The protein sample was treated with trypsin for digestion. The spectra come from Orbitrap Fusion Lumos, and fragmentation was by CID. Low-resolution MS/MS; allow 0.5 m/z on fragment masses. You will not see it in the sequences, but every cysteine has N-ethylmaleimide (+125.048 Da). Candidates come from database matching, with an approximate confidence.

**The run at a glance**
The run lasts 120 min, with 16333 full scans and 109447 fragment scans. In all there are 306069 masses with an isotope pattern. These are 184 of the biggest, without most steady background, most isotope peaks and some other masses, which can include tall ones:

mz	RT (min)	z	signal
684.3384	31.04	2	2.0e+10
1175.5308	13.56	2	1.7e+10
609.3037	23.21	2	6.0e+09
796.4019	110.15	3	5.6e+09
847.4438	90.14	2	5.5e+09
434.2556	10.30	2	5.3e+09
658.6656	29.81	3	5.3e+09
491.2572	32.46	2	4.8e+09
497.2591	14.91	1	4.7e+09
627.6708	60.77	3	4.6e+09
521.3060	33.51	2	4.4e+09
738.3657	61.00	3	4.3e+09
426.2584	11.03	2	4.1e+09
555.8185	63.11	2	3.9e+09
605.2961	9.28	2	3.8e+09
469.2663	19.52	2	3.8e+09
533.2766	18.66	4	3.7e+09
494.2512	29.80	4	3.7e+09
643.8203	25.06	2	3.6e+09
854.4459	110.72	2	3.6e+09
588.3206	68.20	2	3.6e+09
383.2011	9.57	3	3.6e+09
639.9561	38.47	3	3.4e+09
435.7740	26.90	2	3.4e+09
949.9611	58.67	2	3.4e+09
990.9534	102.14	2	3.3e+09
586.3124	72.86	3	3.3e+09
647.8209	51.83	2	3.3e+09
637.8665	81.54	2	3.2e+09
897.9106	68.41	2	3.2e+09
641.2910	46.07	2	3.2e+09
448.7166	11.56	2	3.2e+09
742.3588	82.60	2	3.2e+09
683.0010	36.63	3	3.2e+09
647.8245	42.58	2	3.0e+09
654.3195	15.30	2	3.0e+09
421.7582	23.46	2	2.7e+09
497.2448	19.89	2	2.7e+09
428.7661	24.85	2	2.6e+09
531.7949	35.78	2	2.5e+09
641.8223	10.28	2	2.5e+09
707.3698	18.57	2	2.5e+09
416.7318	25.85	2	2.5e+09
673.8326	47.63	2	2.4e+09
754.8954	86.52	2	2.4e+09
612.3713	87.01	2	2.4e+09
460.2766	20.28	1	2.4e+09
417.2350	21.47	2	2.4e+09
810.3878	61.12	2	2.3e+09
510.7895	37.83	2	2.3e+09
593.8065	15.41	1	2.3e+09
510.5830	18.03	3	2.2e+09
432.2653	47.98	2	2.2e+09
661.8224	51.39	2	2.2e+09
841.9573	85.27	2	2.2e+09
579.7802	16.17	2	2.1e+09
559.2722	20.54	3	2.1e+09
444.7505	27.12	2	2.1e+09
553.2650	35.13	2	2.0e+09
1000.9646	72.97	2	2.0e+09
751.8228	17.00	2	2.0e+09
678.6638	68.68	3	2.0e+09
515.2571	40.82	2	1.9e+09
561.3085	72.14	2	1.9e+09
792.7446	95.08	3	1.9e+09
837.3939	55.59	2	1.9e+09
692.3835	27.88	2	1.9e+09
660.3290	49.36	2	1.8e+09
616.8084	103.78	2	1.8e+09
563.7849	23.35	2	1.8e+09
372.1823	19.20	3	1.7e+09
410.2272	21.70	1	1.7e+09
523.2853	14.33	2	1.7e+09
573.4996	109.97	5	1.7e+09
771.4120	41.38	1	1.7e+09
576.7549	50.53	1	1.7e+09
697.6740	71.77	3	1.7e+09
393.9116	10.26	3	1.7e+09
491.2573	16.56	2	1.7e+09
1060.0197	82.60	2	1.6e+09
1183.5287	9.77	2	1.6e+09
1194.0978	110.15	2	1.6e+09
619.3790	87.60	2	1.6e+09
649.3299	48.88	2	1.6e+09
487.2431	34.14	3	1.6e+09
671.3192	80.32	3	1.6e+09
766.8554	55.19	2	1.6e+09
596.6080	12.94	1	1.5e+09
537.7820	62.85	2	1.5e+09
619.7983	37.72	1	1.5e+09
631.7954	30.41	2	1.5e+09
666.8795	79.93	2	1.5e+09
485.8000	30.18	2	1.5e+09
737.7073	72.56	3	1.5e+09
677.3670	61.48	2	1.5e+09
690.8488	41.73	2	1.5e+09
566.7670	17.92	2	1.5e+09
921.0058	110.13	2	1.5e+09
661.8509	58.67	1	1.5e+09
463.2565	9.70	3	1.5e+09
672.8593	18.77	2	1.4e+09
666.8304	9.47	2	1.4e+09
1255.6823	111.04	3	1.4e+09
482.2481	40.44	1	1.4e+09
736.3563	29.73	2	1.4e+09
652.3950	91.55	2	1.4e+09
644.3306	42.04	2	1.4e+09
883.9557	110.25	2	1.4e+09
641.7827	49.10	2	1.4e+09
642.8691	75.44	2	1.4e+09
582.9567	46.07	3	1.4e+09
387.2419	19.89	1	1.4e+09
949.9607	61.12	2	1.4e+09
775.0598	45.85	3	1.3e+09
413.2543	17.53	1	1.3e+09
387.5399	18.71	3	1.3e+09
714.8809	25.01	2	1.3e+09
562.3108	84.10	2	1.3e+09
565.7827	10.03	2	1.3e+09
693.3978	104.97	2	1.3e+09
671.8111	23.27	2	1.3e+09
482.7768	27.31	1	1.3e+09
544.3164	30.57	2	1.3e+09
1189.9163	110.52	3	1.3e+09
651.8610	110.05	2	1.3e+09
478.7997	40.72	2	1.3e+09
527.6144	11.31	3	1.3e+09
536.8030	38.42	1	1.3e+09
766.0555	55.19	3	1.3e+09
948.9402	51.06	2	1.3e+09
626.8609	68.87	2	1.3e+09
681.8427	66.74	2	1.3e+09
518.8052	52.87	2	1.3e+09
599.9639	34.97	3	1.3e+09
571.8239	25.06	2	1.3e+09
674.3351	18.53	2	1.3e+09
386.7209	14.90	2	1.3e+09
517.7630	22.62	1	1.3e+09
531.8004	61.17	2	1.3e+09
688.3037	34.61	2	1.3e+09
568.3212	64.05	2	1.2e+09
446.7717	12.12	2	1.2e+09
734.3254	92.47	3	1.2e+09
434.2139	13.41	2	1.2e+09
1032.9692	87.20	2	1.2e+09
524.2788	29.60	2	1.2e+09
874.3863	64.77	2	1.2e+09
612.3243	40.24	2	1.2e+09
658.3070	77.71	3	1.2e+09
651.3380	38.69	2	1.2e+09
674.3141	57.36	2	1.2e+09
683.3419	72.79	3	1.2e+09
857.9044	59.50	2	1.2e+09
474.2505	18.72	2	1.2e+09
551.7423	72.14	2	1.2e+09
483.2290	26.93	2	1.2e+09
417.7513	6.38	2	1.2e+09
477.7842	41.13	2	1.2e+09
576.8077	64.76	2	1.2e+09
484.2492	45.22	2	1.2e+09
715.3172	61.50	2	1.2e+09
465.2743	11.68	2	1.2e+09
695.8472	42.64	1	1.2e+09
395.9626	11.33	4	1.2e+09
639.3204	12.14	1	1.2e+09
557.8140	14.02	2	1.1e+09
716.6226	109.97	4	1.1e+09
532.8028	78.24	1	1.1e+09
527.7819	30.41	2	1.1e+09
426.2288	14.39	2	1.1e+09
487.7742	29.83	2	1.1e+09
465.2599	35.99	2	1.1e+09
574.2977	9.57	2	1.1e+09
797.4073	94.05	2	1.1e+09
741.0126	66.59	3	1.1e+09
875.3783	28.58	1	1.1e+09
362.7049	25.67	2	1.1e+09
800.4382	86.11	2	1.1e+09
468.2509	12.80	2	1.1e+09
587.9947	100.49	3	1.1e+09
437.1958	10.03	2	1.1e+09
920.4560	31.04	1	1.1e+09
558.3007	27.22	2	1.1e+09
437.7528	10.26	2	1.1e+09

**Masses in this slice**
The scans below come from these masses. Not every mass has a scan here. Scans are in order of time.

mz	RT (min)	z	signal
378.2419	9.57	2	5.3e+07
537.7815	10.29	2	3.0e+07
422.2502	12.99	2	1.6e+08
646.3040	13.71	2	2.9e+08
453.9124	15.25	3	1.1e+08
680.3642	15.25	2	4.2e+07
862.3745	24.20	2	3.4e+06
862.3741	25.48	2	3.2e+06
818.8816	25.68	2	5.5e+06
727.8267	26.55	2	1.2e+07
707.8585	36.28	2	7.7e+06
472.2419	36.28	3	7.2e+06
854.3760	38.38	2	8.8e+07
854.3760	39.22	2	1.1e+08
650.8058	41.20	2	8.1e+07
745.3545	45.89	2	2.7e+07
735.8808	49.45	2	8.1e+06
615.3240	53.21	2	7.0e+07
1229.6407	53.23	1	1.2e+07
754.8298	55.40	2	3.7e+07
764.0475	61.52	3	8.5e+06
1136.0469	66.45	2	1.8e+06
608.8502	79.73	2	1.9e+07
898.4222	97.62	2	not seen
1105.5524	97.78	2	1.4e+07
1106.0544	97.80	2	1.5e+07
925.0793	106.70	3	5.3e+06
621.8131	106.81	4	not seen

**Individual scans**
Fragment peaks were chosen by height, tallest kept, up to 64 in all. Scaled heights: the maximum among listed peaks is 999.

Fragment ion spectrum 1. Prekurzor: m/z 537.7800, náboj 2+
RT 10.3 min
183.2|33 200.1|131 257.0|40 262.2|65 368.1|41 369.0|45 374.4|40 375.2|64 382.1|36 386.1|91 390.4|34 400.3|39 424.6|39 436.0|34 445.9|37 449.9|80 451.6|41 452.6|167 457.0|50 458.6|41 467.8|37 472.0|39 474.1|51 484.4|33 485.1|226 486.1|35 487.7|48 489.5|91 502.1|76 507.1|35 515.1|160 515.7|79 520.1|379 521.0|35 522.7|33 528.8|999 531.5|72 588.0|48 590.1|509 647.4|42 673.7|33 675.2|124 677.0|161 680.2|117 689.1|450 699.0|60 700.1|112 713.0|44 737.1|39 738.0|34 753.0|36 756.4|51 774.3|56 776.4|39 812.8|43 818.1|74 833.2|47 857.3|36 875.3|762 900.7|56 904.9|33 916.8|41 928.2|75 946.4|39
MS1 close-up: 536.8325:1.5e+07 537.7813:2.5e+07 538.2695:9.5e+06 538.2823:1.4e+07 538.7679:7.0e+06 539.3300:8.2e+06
Rank 1: AQGEVGSALSR (high, 99%)
Matched peaks: parent-H2O++ (528.8) | y9 (875.3) | y6 (590.1) | y7 (689.1) | b5 (485.1) | y5-H2O (515.1) | b2 (200.1) | b8 (700.1) | b4 (386.1) | y2 (262.2) | y3 (375.2) | b4-NH3 (369.0) | b4-H2O (368.1) | b3 (257.0) | y9-H2O (857.3) | b5 iso1 (486.1)

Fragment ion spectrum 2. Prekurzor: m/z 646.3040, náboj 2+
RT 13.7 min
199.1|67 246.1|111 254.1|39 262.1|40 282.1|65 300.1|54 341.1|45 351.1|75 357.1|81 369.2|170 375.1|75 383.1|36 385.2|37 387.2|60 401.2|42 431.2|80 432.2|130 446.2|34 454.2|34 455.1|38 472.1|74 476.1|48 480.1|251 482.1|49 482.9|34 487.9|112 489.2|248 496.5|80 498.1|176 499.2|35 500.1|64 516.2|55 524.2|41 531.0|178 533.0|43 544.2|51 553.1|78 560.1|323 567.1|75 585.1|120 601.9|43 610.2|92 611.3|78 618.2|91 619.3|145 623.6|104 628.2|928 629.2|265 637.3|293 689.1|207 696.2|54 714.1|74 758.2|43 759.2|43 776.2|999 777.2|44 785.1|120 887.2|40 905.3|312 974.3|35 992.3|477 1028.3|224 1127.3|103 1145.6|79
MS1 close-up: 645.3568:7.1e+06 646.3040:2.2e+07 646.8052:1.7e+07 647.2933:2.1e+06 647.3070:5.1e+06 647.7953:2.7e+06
Rank 1: EGLSESEANEVK (high, 99%)
Matched peaks: y7 (776.2) | y9 (992.3) | y5 (560.1) | y8 (905.3) | parent-H2O++ (637.3) | y4 (489.2) | b10-H2O (1028.3) | y6 (689.1) | b5-H2O (498.1) | b4-H2O (369.2) | b6-H2O (585.1) | y2 (246.1) | b11-H2O (1127.3) | y3-H2O (357.1) | y9++ (496.5) | y3 (375.1) | y4-NH3 (472.1) | b7-H2O (714.1) | b3-H2O (282.1) | b5 (516.2) | b3 (300.1) | y7 iso1 (777.2) | y7-NH3 (759.2) | y7-H2O (758.2) | y9-H2O (974.3) | b5-H2O iso1 (499.2)

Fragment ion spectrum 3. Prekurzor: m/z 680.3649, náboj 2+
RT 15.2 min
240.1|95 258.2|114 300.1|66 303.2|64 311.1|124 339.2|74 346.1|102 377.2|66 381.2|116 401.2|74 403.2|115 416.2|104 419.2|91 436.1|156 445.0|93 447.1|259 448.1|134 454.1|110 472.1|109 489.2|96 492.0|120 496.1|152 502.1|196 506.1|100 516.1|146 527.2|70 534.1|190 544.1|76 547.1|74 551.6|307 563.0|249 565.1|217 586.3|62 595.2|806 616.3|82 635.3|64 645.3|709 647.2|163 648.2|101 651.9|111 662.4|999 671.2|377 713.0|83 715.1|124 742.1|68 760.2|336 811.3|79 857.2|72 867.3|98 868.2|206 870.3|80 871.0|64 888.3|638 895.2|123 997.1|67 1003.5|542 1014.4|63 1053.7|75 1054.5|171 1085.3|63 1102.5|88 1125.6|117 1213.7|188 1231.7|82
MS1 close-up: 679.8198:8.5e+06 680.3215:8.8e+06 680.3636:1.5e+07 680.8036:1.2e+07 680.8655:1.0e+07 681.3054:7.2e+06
Rank 1: GLSVDQDTQLRK (high, 99%)
Matched peaks: y10++ (595.2) | y5 (645.3) | y7 (888.3) | y8 (1003.5) | parent-H2O++ (671.2) | y6 (760.2) | y9++ (551.6) | y8++ (502.1) | b7 (715.1) | b3 (258.2) | y11++ (651.9) | b5-H2O (454.1) | b5 (472.1) | y3 (416.2) | b3-H2O (240.1) | y9 (1102.5) | y7-H2O (870.3) | y4 (544.1) | b4-H2O (339.2) | y4-NH3 (527.2) | y6-H2O (742.1) | y2 (303.2) | y9-NH3 (1085.3) | y10-H2O++ (586.3)

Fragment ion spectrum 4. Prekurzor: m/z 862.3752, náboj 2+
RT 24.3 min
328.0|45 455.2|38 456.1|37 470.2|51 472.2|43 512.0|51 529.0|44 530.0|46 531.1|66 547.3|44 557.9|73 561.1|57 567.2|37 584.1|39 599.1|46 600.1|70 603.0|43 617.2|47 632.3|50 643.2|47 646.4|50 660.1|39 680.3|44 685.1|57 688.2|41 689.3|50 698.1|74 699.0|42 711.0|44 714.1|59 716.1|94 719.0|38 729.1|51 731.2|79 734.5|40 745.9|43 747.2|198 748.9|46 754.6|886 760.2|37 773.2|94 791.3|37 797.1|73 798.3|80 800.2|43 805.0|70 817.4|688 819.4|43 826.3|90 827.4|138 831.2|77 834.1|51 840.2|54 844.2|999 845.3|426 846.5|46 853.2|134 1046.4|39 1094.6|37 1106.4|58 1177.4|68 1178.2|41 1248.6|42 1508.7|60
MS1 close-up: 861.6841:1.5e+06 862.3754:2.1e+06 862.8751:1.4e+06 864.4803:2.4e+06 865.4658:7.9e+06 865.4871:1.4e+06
Rank 1: NTPYAAQM(+15.99)AAQDCAK (high, 99%)
Matched peaks: y13++ (754.6) | parent-H2O++ (853.2) | y7 (831.2) | b6-H2O (600.1) | y10 (1177.4) | y9 (1106.4) | y4 (561.1) | y5 (689.3) | b5-NH3 (530.0) | b5-H2O (529.0) | b5 (547.3) | y10 iso1 (1178.2) | y6 (760.2)

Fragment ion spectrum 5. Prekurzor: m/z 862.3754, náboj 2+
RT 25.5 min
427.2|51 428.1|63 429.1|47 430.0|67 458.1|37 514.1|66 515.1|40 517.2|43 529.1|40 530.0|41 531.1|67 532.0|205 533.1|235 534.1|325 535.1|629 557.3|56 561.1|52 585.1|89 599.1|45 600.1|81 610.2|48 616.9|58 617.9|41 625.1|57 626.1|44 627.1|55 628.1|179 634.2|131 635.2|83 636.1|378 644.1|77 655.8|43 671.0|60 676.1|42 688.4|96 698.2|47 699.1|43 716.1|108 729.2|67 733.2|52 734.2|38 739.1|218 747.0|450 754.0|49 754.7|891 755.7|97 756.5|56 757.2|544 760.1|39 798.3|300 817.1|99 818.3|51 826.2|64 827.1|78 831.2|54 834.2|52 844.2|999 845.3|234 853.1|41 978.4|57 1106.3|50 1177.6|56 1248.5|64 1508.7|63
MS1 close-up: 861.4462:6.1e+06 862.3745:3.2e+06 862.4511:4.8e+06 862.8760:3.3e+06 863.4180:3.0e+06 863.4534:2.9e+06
Same precursor as scan 4. Shared peaks include that scan's y4, y7, y10 and y13++.
Rank 1: NTPYAAQM(+15.99)AAQDCAK (high, 99%)
Matched peaks: y13++ (754.7) | b6-H2O (600.1) | b7-NH3 (729.2) | y11 (1248.5) | y13 (1508.7) | y3-H2O (428.1) | y8 (978.4) | y10 (1177.6) | y7 (831.2) | y4 (561.1) | b5-H2O (529.1) | b4-H2O (458.1)

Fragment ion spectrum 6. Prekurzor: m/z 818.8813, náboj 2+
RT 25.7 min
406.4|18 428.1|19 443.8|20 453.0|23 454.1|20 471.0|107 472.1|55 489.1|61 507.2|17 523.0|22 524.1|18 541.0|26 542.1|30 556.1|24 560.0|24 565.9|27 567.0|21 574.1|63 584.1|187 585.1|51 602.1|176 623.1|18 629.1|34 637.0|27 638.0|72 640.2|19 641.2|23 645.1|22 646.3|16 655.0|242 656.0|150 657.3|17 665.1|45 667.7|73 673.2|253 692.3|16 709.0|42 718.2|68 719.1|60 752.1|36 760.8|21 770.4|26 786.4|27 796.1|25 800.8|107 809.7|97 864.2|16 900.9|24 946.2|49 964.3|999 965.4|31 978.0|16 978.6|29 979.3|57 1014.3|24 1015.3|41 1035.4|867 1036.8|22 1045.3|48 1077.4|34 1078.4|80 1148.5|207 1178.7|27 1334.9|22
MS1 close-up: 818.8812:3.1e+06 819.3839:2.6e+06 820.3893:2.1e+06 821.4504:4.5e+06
Rank 1: SNTWIAPDSGTTSGSR (high, 99%)
Matched peaks: y10 (964.3) | y11 (1035.4) | b6 (673.2) | y12 (1148.5) | b5-H2O (584.1) | b5 (602.1) | b4-H2O (471.0) | parent-H2O++ (809.7) | y13++ (667.7) | y14++ (718.2) | a5 (574.1) | y7 (665.1) | y10 iso1 (965.4) | a6 (645.1) | y5 (507.2)

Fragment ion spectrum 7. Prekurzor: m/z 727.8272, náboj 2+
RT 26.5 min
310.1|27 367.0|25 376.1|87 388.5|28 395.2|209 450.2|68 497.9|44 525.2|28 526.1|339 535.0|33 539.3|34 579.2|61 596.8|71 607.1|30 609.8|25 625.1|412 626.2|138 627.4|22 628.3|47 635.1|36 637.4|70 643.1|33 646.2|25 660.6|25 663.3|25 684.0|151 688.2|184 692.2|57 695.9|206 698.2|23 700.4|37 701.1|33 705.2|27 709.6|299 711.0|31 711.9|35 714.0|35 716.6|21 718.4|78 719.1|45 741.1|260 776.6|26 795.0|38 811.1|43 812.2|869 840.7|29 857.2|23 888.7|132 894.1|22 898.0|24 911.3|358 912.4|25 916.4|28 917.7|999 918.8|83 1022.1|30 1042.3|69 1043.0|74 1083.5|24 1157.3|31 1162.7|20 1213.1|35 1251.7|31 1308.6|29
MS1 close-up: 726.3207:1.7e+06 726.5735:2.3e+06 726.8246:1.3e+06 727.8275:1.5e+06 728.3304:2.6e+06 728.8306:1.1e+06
Rank 1: EPADMVADSYTQK (high, 99%)
Matched peaks: y7 (812.2) | b6-H2O (625.1) | y8 (911.3) | b5-H2O (526.1) | y6 (741.1) | b4-H2O (395.2) | y5 (626.2) | y3 (376.1) | y9 (1042.3) | y10++ (579.2) | y4 (539.3) | b6 (643.1) | y10 (1157.3) | b9 (916.4) | y8 iso1 (912.4) | y12++ (663.3) | y5 iso1 (627.4)

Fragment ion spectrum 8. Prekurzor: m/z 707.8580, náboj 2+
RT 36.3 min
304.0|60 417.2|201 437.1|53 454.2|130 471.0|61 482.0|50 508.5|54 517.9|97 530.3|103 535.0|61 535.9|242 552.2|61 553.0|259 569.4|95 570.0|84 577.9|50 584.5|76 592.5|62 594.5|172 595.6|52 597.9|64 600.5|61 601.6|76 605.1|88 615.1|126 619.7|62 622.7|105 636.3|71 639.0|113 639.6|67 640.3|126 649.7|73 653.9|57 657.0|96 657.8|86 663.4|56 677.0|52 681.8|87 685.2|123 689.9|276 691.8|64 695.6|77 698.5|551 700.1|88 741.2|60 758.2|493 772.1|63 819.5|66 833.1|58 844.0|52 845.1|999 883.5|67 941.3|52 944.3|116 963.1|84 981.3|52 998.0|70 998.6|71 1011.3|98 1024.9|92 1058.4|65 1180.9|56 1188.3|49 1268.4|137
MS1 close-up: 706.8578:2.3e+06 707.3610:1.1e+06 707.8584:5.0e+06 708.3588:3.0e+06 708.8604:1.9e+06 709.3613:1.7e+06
Rank 1: ANGGGNVSPMIIER (high, 99%)
Matched peaks: y7 (845.1) | parent-H2O++ (698.5) | y6 (758.2) | b7-NH3 (553.0) | y3 (417.2) | y12++ (615.1) | y8 (944.3) | b8-H2O (639.0) | y4 (530.3) | b8 (657.0) | b7 (570.0) | y9 (1058.4) | b6 (471.0) | b7-H2O (552.2) | y2 (304.0) | y6-NH3 (741.2) | b11-NH3 (981.3)

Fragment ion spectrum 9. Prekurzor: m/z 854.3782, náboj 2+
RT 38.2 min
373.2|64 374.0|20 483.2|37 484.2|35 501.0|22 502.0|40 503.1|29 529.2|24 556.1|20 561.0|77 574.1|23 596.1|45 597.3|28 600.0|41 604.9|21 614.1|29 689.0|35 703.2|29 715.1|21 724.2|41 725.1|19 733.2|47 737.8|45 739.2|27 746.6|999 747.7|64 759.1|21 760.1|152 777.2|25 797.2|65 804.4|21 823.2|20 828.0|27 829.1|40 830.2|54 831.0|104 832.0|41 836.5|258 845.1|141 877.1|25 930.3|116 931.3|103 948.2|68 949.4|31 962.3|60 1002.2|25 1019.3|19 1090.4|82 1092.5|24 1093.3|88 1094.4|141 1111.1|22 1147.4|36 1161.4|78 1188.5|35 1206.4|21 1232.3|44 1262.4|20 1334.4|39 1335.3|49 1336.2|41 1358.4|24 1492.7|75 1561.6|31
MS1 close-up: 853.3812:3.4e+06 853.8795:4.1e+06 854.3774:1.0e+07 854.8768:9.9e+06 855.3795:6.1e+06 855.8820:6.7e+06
Compared with scan 4, this peptide measures about 15.99 Da lighter. The peaks in common include scan 4's y4, y6 and y7. Shifted by that mass, divided by the ion's charge: scan 4's y9 to 1090.4, y10 to 1161.4, y13++ to 746.6.
Rank 1: NTPYAAQMAAQDCAK (high, 99%)
Matched peaks: y13++ (746.6) | y6 (760.1) | parent-H2O++ (845.1) | b9-H2O (930.3) | y7 (831.0) | y9 (1090.4) | y10 (1161.4) | y4 (561.0) | y13 (1492.7) | b9 (948.2) | y14++ (797.2) | y8 (962.3) | y11 (1232.3) | b6-H2O (600.0) | y7 iso1 (832.0) | b11 (1147.4) | b9 iso1 (949.4) | b14 (1561.6) | b10-NH3 (1002.2) | b8 (877.1) | b5-H2O (529.2) | b12 (1262.4) | b10 (1019.3)

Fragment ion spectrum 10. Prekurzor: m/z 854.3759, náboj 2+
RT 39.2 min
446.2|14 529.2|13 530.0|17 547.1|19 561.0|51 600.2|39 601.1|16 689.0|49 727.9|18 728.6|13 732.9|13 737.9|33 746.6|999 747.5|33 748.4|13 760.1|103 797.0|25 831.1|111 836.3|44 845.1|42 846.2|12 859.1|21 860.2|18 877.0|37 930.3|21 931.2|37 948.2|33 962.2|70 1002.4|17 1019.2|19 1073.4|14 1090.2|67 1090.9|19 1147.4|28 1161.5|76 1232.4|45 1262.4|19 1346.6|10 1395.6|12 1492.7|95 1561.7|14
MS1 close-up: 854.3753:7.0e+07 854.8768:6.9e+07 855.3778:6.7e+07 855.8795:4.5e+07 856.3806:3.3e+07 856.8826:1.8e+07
The same precursor as scan 9. The peaks in common include that scan's y6, y7, y8, y9, y10, y11, y13 and y13++.
Rank 1: NTPYAAQMAAQDCAK (high, 99%)
Matched peaks: y13++ (746.6) | y7 (831.1) | y6 (760.1) | y13 (1492.7) | y10 (1161.5) | y8 (962.2) | y9 (1090.2) | y4 (561.0) | y5 (689.0) | y11 (1232.4) | parent-H2O++ (845.1) | b6-H2O (600.2) | b8 (877.0) | b9-NH3 (931.2) | b9 (948.2) | b11 (1147.4) | b9-H2O (930.3) | b8-H2O (859.1) | b12 (1262.4)

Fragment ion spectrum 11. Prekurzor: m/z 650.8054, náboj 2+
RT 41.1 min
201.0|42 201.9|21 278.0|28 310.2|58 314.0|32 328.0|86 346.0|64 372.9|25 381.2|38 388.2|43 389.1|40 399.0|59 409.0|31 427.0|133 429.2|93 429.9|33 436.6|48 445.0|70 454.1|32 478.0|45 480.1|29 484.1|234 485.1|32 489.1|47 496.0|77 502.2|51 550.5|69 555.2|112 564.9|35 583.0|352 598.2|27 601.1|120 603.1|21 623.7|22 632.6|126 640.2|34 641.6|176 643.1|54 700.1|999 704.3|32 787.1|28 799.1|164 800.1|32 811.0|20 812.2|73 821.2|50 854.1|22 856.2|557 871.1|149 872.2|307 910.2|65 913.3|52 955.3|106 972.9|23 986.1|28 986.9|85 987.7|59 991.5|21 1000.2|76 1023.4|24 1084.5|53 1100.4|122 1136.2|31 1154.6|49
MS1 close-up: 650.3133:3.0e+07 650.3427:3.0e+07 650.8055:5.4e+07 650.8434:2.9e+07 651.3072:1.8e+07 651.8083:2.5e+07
Rank 1: ESEVGVGFDAYK (high, 99%)
Matched peaks: y6 (700.1) | y8 (856.2) | b6-H2O (583.0) | b5-H2O (484.1) | parent-H2O++ (641.6) | y7 (799.1) | b4-H2O (427.0) | b6 (601.1) | y9 (955.3) | y8++ (429.2) | b3-H2O (328.0) | y4 (496.0) | b4 (445.0) | b3 (346.0) | y5 (643.1) | b5-H2O iso1 (485.1) | y7 iso1 (800.1) | b11-H2O (1136.2) | b8-H2O (787.1)

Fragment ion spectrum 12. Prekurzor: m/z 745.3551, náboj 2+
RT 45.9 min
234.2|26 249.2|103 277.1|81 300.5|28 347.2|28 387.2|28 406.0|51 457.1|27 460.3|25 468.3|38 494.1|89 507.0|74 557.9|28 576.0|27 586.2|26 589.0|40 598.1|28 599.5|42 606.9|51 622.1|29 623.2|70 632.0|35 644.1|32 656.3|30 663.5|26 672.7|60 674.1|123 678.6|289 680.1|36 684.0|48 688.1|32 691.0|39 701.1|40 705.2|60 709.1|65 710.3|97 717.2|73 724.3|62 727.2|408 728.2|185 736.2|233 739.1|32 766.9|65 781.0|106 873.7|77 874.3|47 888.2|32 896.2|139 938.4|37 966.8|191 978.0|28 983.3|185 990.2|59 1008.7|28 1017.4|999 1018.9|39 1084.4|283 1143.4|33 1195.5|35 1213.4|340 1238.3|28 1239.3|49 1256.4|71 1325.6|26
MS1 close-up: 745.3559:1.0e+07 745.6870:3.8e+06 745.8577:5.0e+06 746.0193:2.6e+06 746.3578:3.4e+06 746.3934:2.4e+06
Rank 1: YLETSDGTEFISK (high, 99%)
Matched peaks: y11 (1213.4) | y10 (1084.4) | parent-H2O++ (736.2) | y9 (983.3) | y8 (896.2) | a2 (249.2) | y4 (494.1) | b2 (277.1) | b4 (507.0) | b11 (1256.4) | y5 (623.2) | b6 (709.1) | y6 (724.3) | b3 (406.0) | y11-H2O (1195.5) | b10 (1143.4) | b11-H2O (1238.3) | y3 (347.2)

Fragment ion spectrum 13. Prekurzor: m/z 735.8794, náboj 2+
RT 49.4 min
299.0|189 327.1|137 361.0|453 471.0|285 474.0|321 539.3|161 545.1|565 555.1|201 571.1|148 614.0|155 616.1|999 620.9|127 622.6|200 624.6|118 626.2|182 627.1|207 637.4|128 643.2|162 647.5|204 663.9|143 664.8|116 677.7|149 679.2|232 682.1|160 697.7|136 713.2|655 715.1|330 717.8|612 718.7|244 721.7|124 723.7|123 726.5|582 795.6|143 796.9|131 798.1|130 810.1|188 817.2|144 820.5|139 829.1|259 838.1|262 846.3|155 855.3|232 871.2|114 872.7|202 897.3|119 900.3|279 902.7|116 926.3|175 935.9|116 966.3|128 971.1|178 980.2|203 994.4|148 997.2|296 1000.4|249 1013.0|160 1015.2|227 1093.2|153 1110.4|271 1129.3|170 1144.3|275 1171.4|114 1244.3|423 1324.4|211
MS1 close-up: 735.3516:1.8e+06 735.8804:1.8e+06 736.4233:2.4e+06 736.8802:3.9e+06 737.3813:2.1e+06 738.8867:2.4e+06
Rank 1: ILDNDANVAALGER (high, 99%)
Matched peaks: y6 (616.1) | parent-H2O++ (726.5) | y5 (545.1) | y3 (361.0) | y12 (1244.3) | y7 (715.1) | y4 (474.0) | b10 (997.2) | y9 (900.3) | b11 (1110.4) | b8-NH3 (838.1) | y8 (829.1) | y13++ (679.2) | b8 (855.3) | y10 (1015.2) | b10-NH3 (980.2) | y12++ (622.6) | b9 (926.3) | y11 (1129.3) | a6 (614.0) | b5 (571.1)

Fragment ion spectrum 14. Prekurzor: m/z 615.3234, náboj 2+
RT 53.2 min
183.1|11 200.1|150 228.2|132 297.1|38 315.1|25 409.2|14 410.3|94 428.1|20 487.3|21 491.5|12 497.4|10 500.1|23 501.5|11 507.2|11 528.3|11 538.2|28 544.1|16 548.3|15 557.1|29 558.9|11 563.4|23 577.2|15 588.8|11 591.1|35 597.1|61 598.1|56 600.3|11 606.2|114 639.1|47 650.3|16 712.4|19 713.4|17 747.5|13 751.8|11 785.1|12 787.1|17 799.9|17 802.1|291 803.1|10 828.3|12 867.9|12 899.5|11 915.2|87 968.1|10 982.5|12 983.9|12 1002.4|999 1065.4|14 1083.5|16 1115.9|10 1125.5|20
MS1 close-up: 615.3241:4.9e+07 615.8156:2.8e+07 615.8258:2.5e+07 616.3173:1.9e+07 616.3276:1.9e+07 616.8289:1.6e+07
Rank 1: NISIYTEYVK (high, 99%)
Matched peaks: y8 (1002.4) | y6 (802.1) | a2 (200.1) | b2 or y2-H2O (228.2) | parent-H2O++ (606.2) | b4-H2O (410.3) | y7 (915.2) | y5 (639.1) | b3-H2O (297.1) | b5 (591.1) | y4 (538.2) | b3 (315.1) | a5 (563.4) | b4 (428.1) | y6 iso1 (803.1)

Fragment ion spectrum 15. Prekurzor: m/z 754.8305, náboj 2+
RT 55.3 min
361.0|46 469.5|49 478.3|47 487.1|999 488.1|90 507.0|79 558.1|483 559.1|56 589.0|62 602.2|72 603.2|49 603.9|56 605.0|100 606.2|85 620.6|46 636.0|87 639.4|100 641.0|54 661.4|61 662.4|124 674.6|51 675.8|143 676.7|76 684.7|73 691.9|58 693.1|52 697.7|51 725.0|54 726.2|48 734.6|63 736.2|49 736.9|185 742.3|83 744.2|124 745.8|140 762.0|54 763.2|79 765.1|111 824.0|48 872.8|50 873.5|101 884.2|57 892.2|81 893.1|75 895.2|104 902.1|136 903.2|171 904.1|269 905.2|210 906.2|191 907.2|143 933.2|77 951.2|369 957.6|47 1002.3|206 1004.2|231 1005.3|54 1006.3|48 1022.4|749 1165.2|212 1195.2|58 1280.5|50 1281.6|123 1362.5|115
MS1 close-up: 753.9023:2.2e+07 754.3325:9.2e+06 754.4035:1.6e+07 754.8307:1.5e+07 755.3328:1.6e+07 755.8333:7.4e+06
Rank 1: DDIYEEWAPNEK (high, 99%)
Matched peaks: y4 (487.1) | b8 (1022.4) | y5 (558.1) | b7 (951.2) | b8-H2O (1004.2) | y9 (1165.2) | y8 (1002.3) | parent-H2O++ (745.8) | y6 (744.2) | b11 (1362.5) | b6 (765.1) | y7 (873.5) | y4 iso1 (488.1) | b5 (636.0) | b4 (507.0) | b7-H2O (933.2) | y5 iso1 (559.1) | b8-H2O iso1 (1005.3)

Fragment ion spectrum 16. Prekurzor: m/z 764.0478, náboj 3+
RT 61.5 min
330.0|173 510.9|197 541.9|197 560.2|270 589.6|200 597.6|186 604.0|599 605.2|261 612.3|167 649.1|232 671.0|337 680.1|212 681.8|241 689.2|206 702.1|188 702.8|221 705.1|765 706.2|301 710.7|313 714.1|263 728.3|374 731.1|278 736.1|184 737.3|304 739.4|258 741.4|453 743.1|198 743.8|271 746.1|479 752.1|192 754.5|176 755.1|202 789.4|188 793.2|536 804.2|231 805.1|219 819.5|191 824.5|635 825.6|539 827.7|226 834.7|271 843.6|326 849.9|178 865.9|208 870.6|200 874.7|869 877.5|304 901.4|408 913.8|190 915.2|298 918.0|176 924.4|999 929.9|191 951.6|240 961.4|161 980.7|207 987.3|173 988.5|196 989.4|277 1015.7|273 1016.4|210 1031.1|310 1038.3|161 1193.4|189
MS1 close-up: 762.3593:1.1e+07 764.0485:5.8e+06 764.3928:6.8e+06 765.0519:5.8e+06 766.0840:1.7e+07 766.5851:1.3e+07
Rank 1: IDTIVVSTQHDEFVTPADSSK isolated at M+1 (high, 99%)
Matched peaks: y17++ (924.4) | y16++ (874.7) | y7 (705.1) | y15++ (824.5) | y6 (604.0) | b14++ (793.2) | b7 (728.3) | b15++ (843.6) | y19++ (1031.1) | y7 iso1 (706.2) | y13++ (731.1) | y8 (804.2) | y18++ (980.7) | b13++ (743.1) | b3 (330.0)

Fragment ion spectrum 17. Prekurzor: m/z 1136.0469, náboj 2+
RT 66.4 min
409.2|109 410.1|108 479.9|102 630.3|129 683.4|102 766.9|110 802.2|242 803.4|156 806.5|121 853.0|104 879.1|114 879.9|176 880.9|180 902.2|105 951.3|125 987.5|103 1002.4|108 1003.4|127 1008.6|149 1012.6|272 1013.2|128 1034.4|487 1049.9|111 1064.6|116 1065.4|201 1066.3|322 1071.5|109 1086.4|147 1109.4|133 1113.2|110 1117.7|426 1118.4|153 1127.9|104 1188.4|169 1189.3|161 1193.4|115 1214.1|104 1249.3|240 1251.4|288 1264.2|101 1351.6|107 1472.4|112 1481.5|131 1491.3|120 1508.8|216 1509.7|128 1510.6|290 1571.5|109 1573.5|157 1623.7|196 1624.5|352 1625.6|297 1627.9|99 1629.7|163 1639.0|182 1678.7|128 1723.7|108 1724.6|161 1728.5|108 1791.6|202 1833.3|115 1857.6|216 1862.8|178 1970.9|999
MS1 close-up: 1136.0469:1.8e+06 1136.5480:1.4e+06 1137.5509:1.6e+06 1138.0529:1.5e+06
Rank 1: unidentified

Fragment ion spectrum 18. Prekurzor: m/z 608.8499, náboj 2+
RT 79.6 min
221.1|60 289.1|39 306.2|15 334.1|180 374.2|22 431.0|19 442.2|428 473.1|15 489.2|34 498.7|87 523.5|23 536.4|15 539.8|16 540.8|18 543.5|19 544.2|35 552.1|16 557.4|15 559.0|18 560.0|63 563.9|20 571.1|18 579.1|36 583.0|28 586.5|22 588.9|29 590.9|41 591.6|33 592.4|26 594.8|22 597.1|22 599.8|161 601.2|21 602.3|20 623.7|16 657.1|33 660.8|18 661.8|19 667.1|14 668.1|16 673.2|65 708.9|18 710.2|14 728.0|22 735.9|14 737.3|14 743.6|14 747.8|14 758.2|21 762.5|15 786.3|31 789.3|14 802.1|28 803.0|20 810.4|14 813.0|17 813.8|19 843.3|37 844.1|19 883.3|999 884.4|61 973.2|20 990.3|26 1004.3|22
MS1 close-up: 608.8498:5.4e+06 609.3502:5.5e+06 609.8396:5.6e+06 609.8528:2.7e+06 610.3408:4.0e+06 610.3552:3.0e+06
Rank 1: YGIPIIADGGIK (high, 99%)
Matched peaks: y9 (883.3) | y9++ (442.2) | b3 (334.1) | parent-H2O++ (599.8) | y10++ (498.7) | y7 (673.2) | y9 iso1 (884.4) | b2 (221.1) | b8 (843.3) | b5 (544.2) | y5 (489.2) | b6 (657.1) | y8 (786.3) | y4 (374.2) | b8 iso1 (844.1)

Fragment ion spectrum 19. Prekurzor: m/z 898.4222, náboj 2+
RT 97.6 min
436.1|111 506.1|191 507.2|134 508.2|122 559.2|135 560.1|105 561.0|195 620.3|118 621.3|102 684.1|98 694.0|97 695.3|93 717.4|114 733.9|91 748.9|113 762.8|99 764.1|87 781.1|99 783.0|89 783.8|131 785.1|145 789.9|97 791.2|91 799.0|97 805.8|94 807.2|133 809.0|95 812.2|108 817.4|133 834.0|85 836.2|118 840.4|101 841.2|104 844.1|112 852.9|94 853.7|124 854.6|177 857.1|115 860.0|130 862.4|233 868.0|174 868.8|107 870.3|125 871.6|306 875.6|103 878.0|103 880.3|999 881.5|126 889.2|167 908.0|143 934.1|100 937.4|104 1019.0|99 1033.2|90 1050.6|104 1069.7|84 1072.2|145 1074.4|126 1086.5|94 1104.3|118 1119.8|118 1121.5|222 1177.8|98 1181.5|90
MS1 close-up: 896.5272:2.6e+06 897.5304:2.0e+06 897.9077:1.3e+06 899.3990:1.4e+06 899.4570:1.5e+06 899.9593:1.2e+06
Rank 1: no peptide assigned

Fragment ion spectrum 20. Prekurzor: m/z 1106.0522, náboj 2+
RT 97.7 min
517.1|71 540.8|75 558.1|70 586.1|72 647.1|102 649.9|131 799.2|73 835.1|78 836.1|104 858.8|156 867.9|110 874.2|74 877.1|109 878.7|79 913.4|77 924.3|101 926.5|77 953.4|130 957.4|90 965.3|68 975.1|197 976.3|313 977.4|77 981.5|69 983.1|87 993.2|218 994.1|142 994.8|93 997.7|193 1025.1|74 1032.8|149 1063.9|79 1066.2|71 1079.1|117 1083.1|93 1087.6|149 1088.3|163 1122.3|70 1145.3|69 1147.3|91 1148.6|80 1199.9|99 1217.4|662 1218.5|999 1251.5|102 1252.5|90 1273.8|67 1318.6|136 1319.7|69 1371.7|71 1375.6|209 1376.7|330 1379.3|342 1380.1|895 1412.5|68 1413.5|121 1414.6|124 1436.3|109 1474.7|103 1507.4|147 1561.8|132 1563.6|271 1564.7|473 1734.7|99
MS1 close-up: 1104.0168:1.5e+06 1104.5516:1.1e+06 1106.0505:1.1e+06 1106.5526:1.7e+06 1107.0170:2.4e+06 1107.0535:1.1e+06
Rank 1: SEFLGIGMGTPGSVN(+0.98)ISESTVK (fairly high, 85%)
Matched peaks: y12 (1218.5) | y16 (1564.7) | y14 (1376.7) | b10 (993.2) | b10-H2O (975.1) | y15 (1507.4) | b10 iso1 (994.1) | b16 (1561.8) | y18++ (867.9) | b6 (647.1) | y19++ (924.3) | y18 (1734.7) | b12 (1147.3) | b8 (835.1) | b9-H2O (874.2) | b5-NH3 (517.1) | a10 (965.3)

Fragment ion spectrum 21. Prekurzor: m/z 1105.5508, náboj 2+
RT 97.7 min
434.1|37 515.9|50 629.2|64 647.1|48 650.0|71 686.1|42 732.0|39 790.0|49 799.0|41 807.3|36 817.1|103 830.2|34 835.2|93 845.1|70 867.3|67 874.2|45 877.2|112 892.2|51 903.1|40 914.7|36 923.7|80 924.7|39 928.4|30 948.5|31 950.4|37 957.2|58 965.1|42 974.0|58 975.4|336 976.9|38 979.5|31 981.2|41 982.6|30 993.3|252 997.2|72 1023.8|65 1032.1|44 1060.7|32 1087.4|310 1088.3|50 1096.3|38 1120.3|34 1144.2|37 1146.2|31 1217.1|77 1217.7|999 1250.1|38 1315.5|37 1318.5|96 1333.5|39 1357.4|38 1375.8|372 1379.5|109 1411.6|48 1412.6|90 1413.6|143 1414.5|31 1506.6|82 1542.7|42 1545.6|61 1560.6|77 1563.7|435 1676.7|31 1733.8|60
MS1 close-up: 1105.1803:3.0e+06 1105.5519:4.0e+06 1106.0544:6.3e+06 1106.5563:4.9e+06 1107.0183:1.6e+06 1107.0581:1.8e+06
Relative to scan 20, this peptide measures about 1.00 Da lighter. Shared peaks include scan 20's b6, b8 and b10.
Rank 1: SEFLGIGMGTPGSVNISESTVK (high, 99%)
Matched peaks: y12 (1217.7) | y16 (1563.7) | y14 (1375.8) | b10-H2O (975.4) | b10 (993.3) | y8 (877.2) | b8-H2O (817.1) | y13 (1318.5) | b8 (835.2) | y15 (1506.6) | b16 (1560.6) | y6 (650.0) | y18++ (867.3) | b6-H2O (629.2) | y16-H2O (1545.6) | y18 (1733.8) | b9 (892.2) | b6 (647.1) | b9-H2O (874.2) | b7-H2O (686.1) | b16-H2O (1542.7) | b14 (1333.5) | y14-H2O (1357.4) | y4 (434.1) | b14-H2O (1315.5) | a8 (807.3) | y17 (1676.7)

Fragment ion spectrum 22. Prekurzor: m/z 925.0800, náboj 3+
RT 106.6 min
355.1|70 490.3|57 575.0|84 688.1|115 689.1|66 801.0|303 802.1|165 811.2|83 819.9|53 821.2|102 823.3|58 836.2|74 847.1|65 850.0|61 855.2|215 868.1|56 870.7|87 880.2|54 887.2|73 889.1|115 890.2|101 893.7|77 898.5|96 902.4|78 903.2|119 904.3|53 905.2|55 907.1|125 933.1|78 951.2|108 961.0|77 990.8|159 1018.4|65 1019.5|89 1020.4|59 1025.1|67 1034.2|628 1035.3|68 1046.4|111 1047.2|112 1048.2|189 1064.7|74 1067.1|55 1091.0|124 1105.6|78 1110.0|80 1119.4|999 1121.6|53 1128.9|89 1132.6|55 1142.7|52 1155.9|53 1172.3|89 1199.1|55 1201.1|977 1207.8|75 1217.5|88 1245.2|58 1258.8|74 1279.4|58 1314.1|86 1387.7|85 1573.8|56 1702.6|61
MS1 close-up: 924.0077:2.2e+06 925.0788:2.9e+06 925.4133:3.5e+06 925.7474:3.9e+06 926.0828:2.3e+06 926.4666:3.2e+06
Rank 1: ESGVYGLSDGVSSDFRDLCAAADEGK (fairly high, 90%)
Matched peaks: y21++ (1119.4) | y22++ (1201.1) | y19++ (1034.2) | y22+++ (801.0) | y15++ (855.2) | b19-H2O++ (1048.2) | y18++ (990.8) | y20++ (1091.0) | y8 (889.1) | b11-H2O (1046.4) | b11 (1064.7) | b4-H2O (355.1) | y24++ (1279.4) | y16++ (905.2) | b16-H2O++ (819.9)

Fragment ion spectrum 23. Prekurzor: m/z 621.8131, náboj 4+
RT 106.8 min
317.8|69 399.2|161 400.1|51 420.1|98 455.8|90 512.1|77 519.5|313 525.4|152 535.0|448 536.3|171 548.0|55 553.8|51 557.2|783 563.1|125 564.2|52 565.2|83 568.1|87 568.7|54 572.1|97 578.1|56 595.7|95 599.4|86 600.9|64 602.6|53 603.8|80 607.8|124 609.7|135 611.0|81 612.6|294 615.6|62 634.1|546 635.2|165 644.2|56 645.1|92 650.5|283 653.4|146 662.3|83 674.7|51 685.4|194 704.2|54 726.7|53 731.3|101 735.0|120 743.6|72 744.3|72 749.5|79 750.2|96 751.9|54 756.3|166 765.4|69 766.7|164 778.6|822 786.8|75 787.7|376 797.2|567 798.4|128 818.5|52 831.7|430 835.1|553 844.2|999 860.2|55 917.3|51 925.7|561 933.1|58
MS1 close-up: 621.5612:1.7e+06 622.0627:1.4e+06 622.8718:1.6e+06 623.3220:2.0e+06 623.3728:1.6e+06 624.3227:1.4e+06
Rank 1: RHFPAINWLTSYSLYVDNMR isolated at M+1 (high, 99%)
Matched peaks: b14++ (844.2) | y6 (797.2) | b15++ (925.7) | y5 (634.1) | y4 (535.0) | b13++ (787.7) | b16+++ (650.5) | y5 iso1 (635.2) | y6++ (399.2) | b13+++ (525.4) | b11-H2O++ (653.4) | b10-H2O++ (609.7) | b14+++ (563.1) | y12++ (731.3) | y3 (420.1) | y7++ (455.8) | b11++ (662.3) | b6-H2O (704.2) | y11++ (674.7)

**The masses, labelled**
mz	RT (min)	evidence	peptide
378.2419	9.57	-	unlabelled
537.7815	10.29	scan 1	AQGEVGSALSR
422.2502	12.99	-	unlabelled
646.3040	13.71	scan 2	EGLSESEANEVK
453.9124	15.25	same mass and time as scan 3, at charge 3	GLSVDQDTQLRK
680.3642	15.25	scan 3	GLSVDQDTQLRK
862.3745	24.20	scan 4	NTPYAAQM(+15.99)AAQDCAK
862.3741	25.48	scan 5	NTPYAAQM(+15.99)AAQDCAK
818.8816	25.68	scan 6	SNTWIAPDSGTTSGSR
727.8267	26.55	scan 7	EPADMVADSYTQK
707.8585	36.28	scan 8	ANGGGNVSPMIIER
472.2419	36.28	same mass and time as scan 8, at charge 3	ANGGGNVSPMIIER
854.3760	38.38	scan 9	NTPYAAQMAAQDCAK
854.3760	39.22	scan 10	NTPYAAQMAAQDCAK
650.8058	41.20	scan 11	ESEVGVGFDAYK
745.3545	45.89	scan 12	YLETSDGTEFISK
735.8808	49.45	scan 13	ILDNDANVAALGER
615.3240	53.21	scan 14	NISIYTEYVK
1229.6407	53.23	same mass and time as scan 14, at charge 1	NISIYTEYVK
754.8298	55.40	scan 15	DDIYEEWAPNEK
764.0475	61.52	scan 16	IDTIVVSTQHDEFVTPADSSK isolated at M+1
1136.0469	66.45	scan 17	unlabelled
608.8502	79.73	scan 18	YGIPIIADGGIK
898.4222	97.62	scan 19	unlabelled
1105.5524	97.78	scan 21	SEFLGIGMGTPGSVNISESTVK
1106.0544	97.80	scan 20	SEFLGIGMGTPGSVN(+0.98)ISESTVK
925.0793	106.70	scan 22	ESGVYGLSDGVSSDFRDLCAAADEGK
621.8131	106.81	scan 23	RHFPAINWLTSYSLYVDNMR isolated at M+1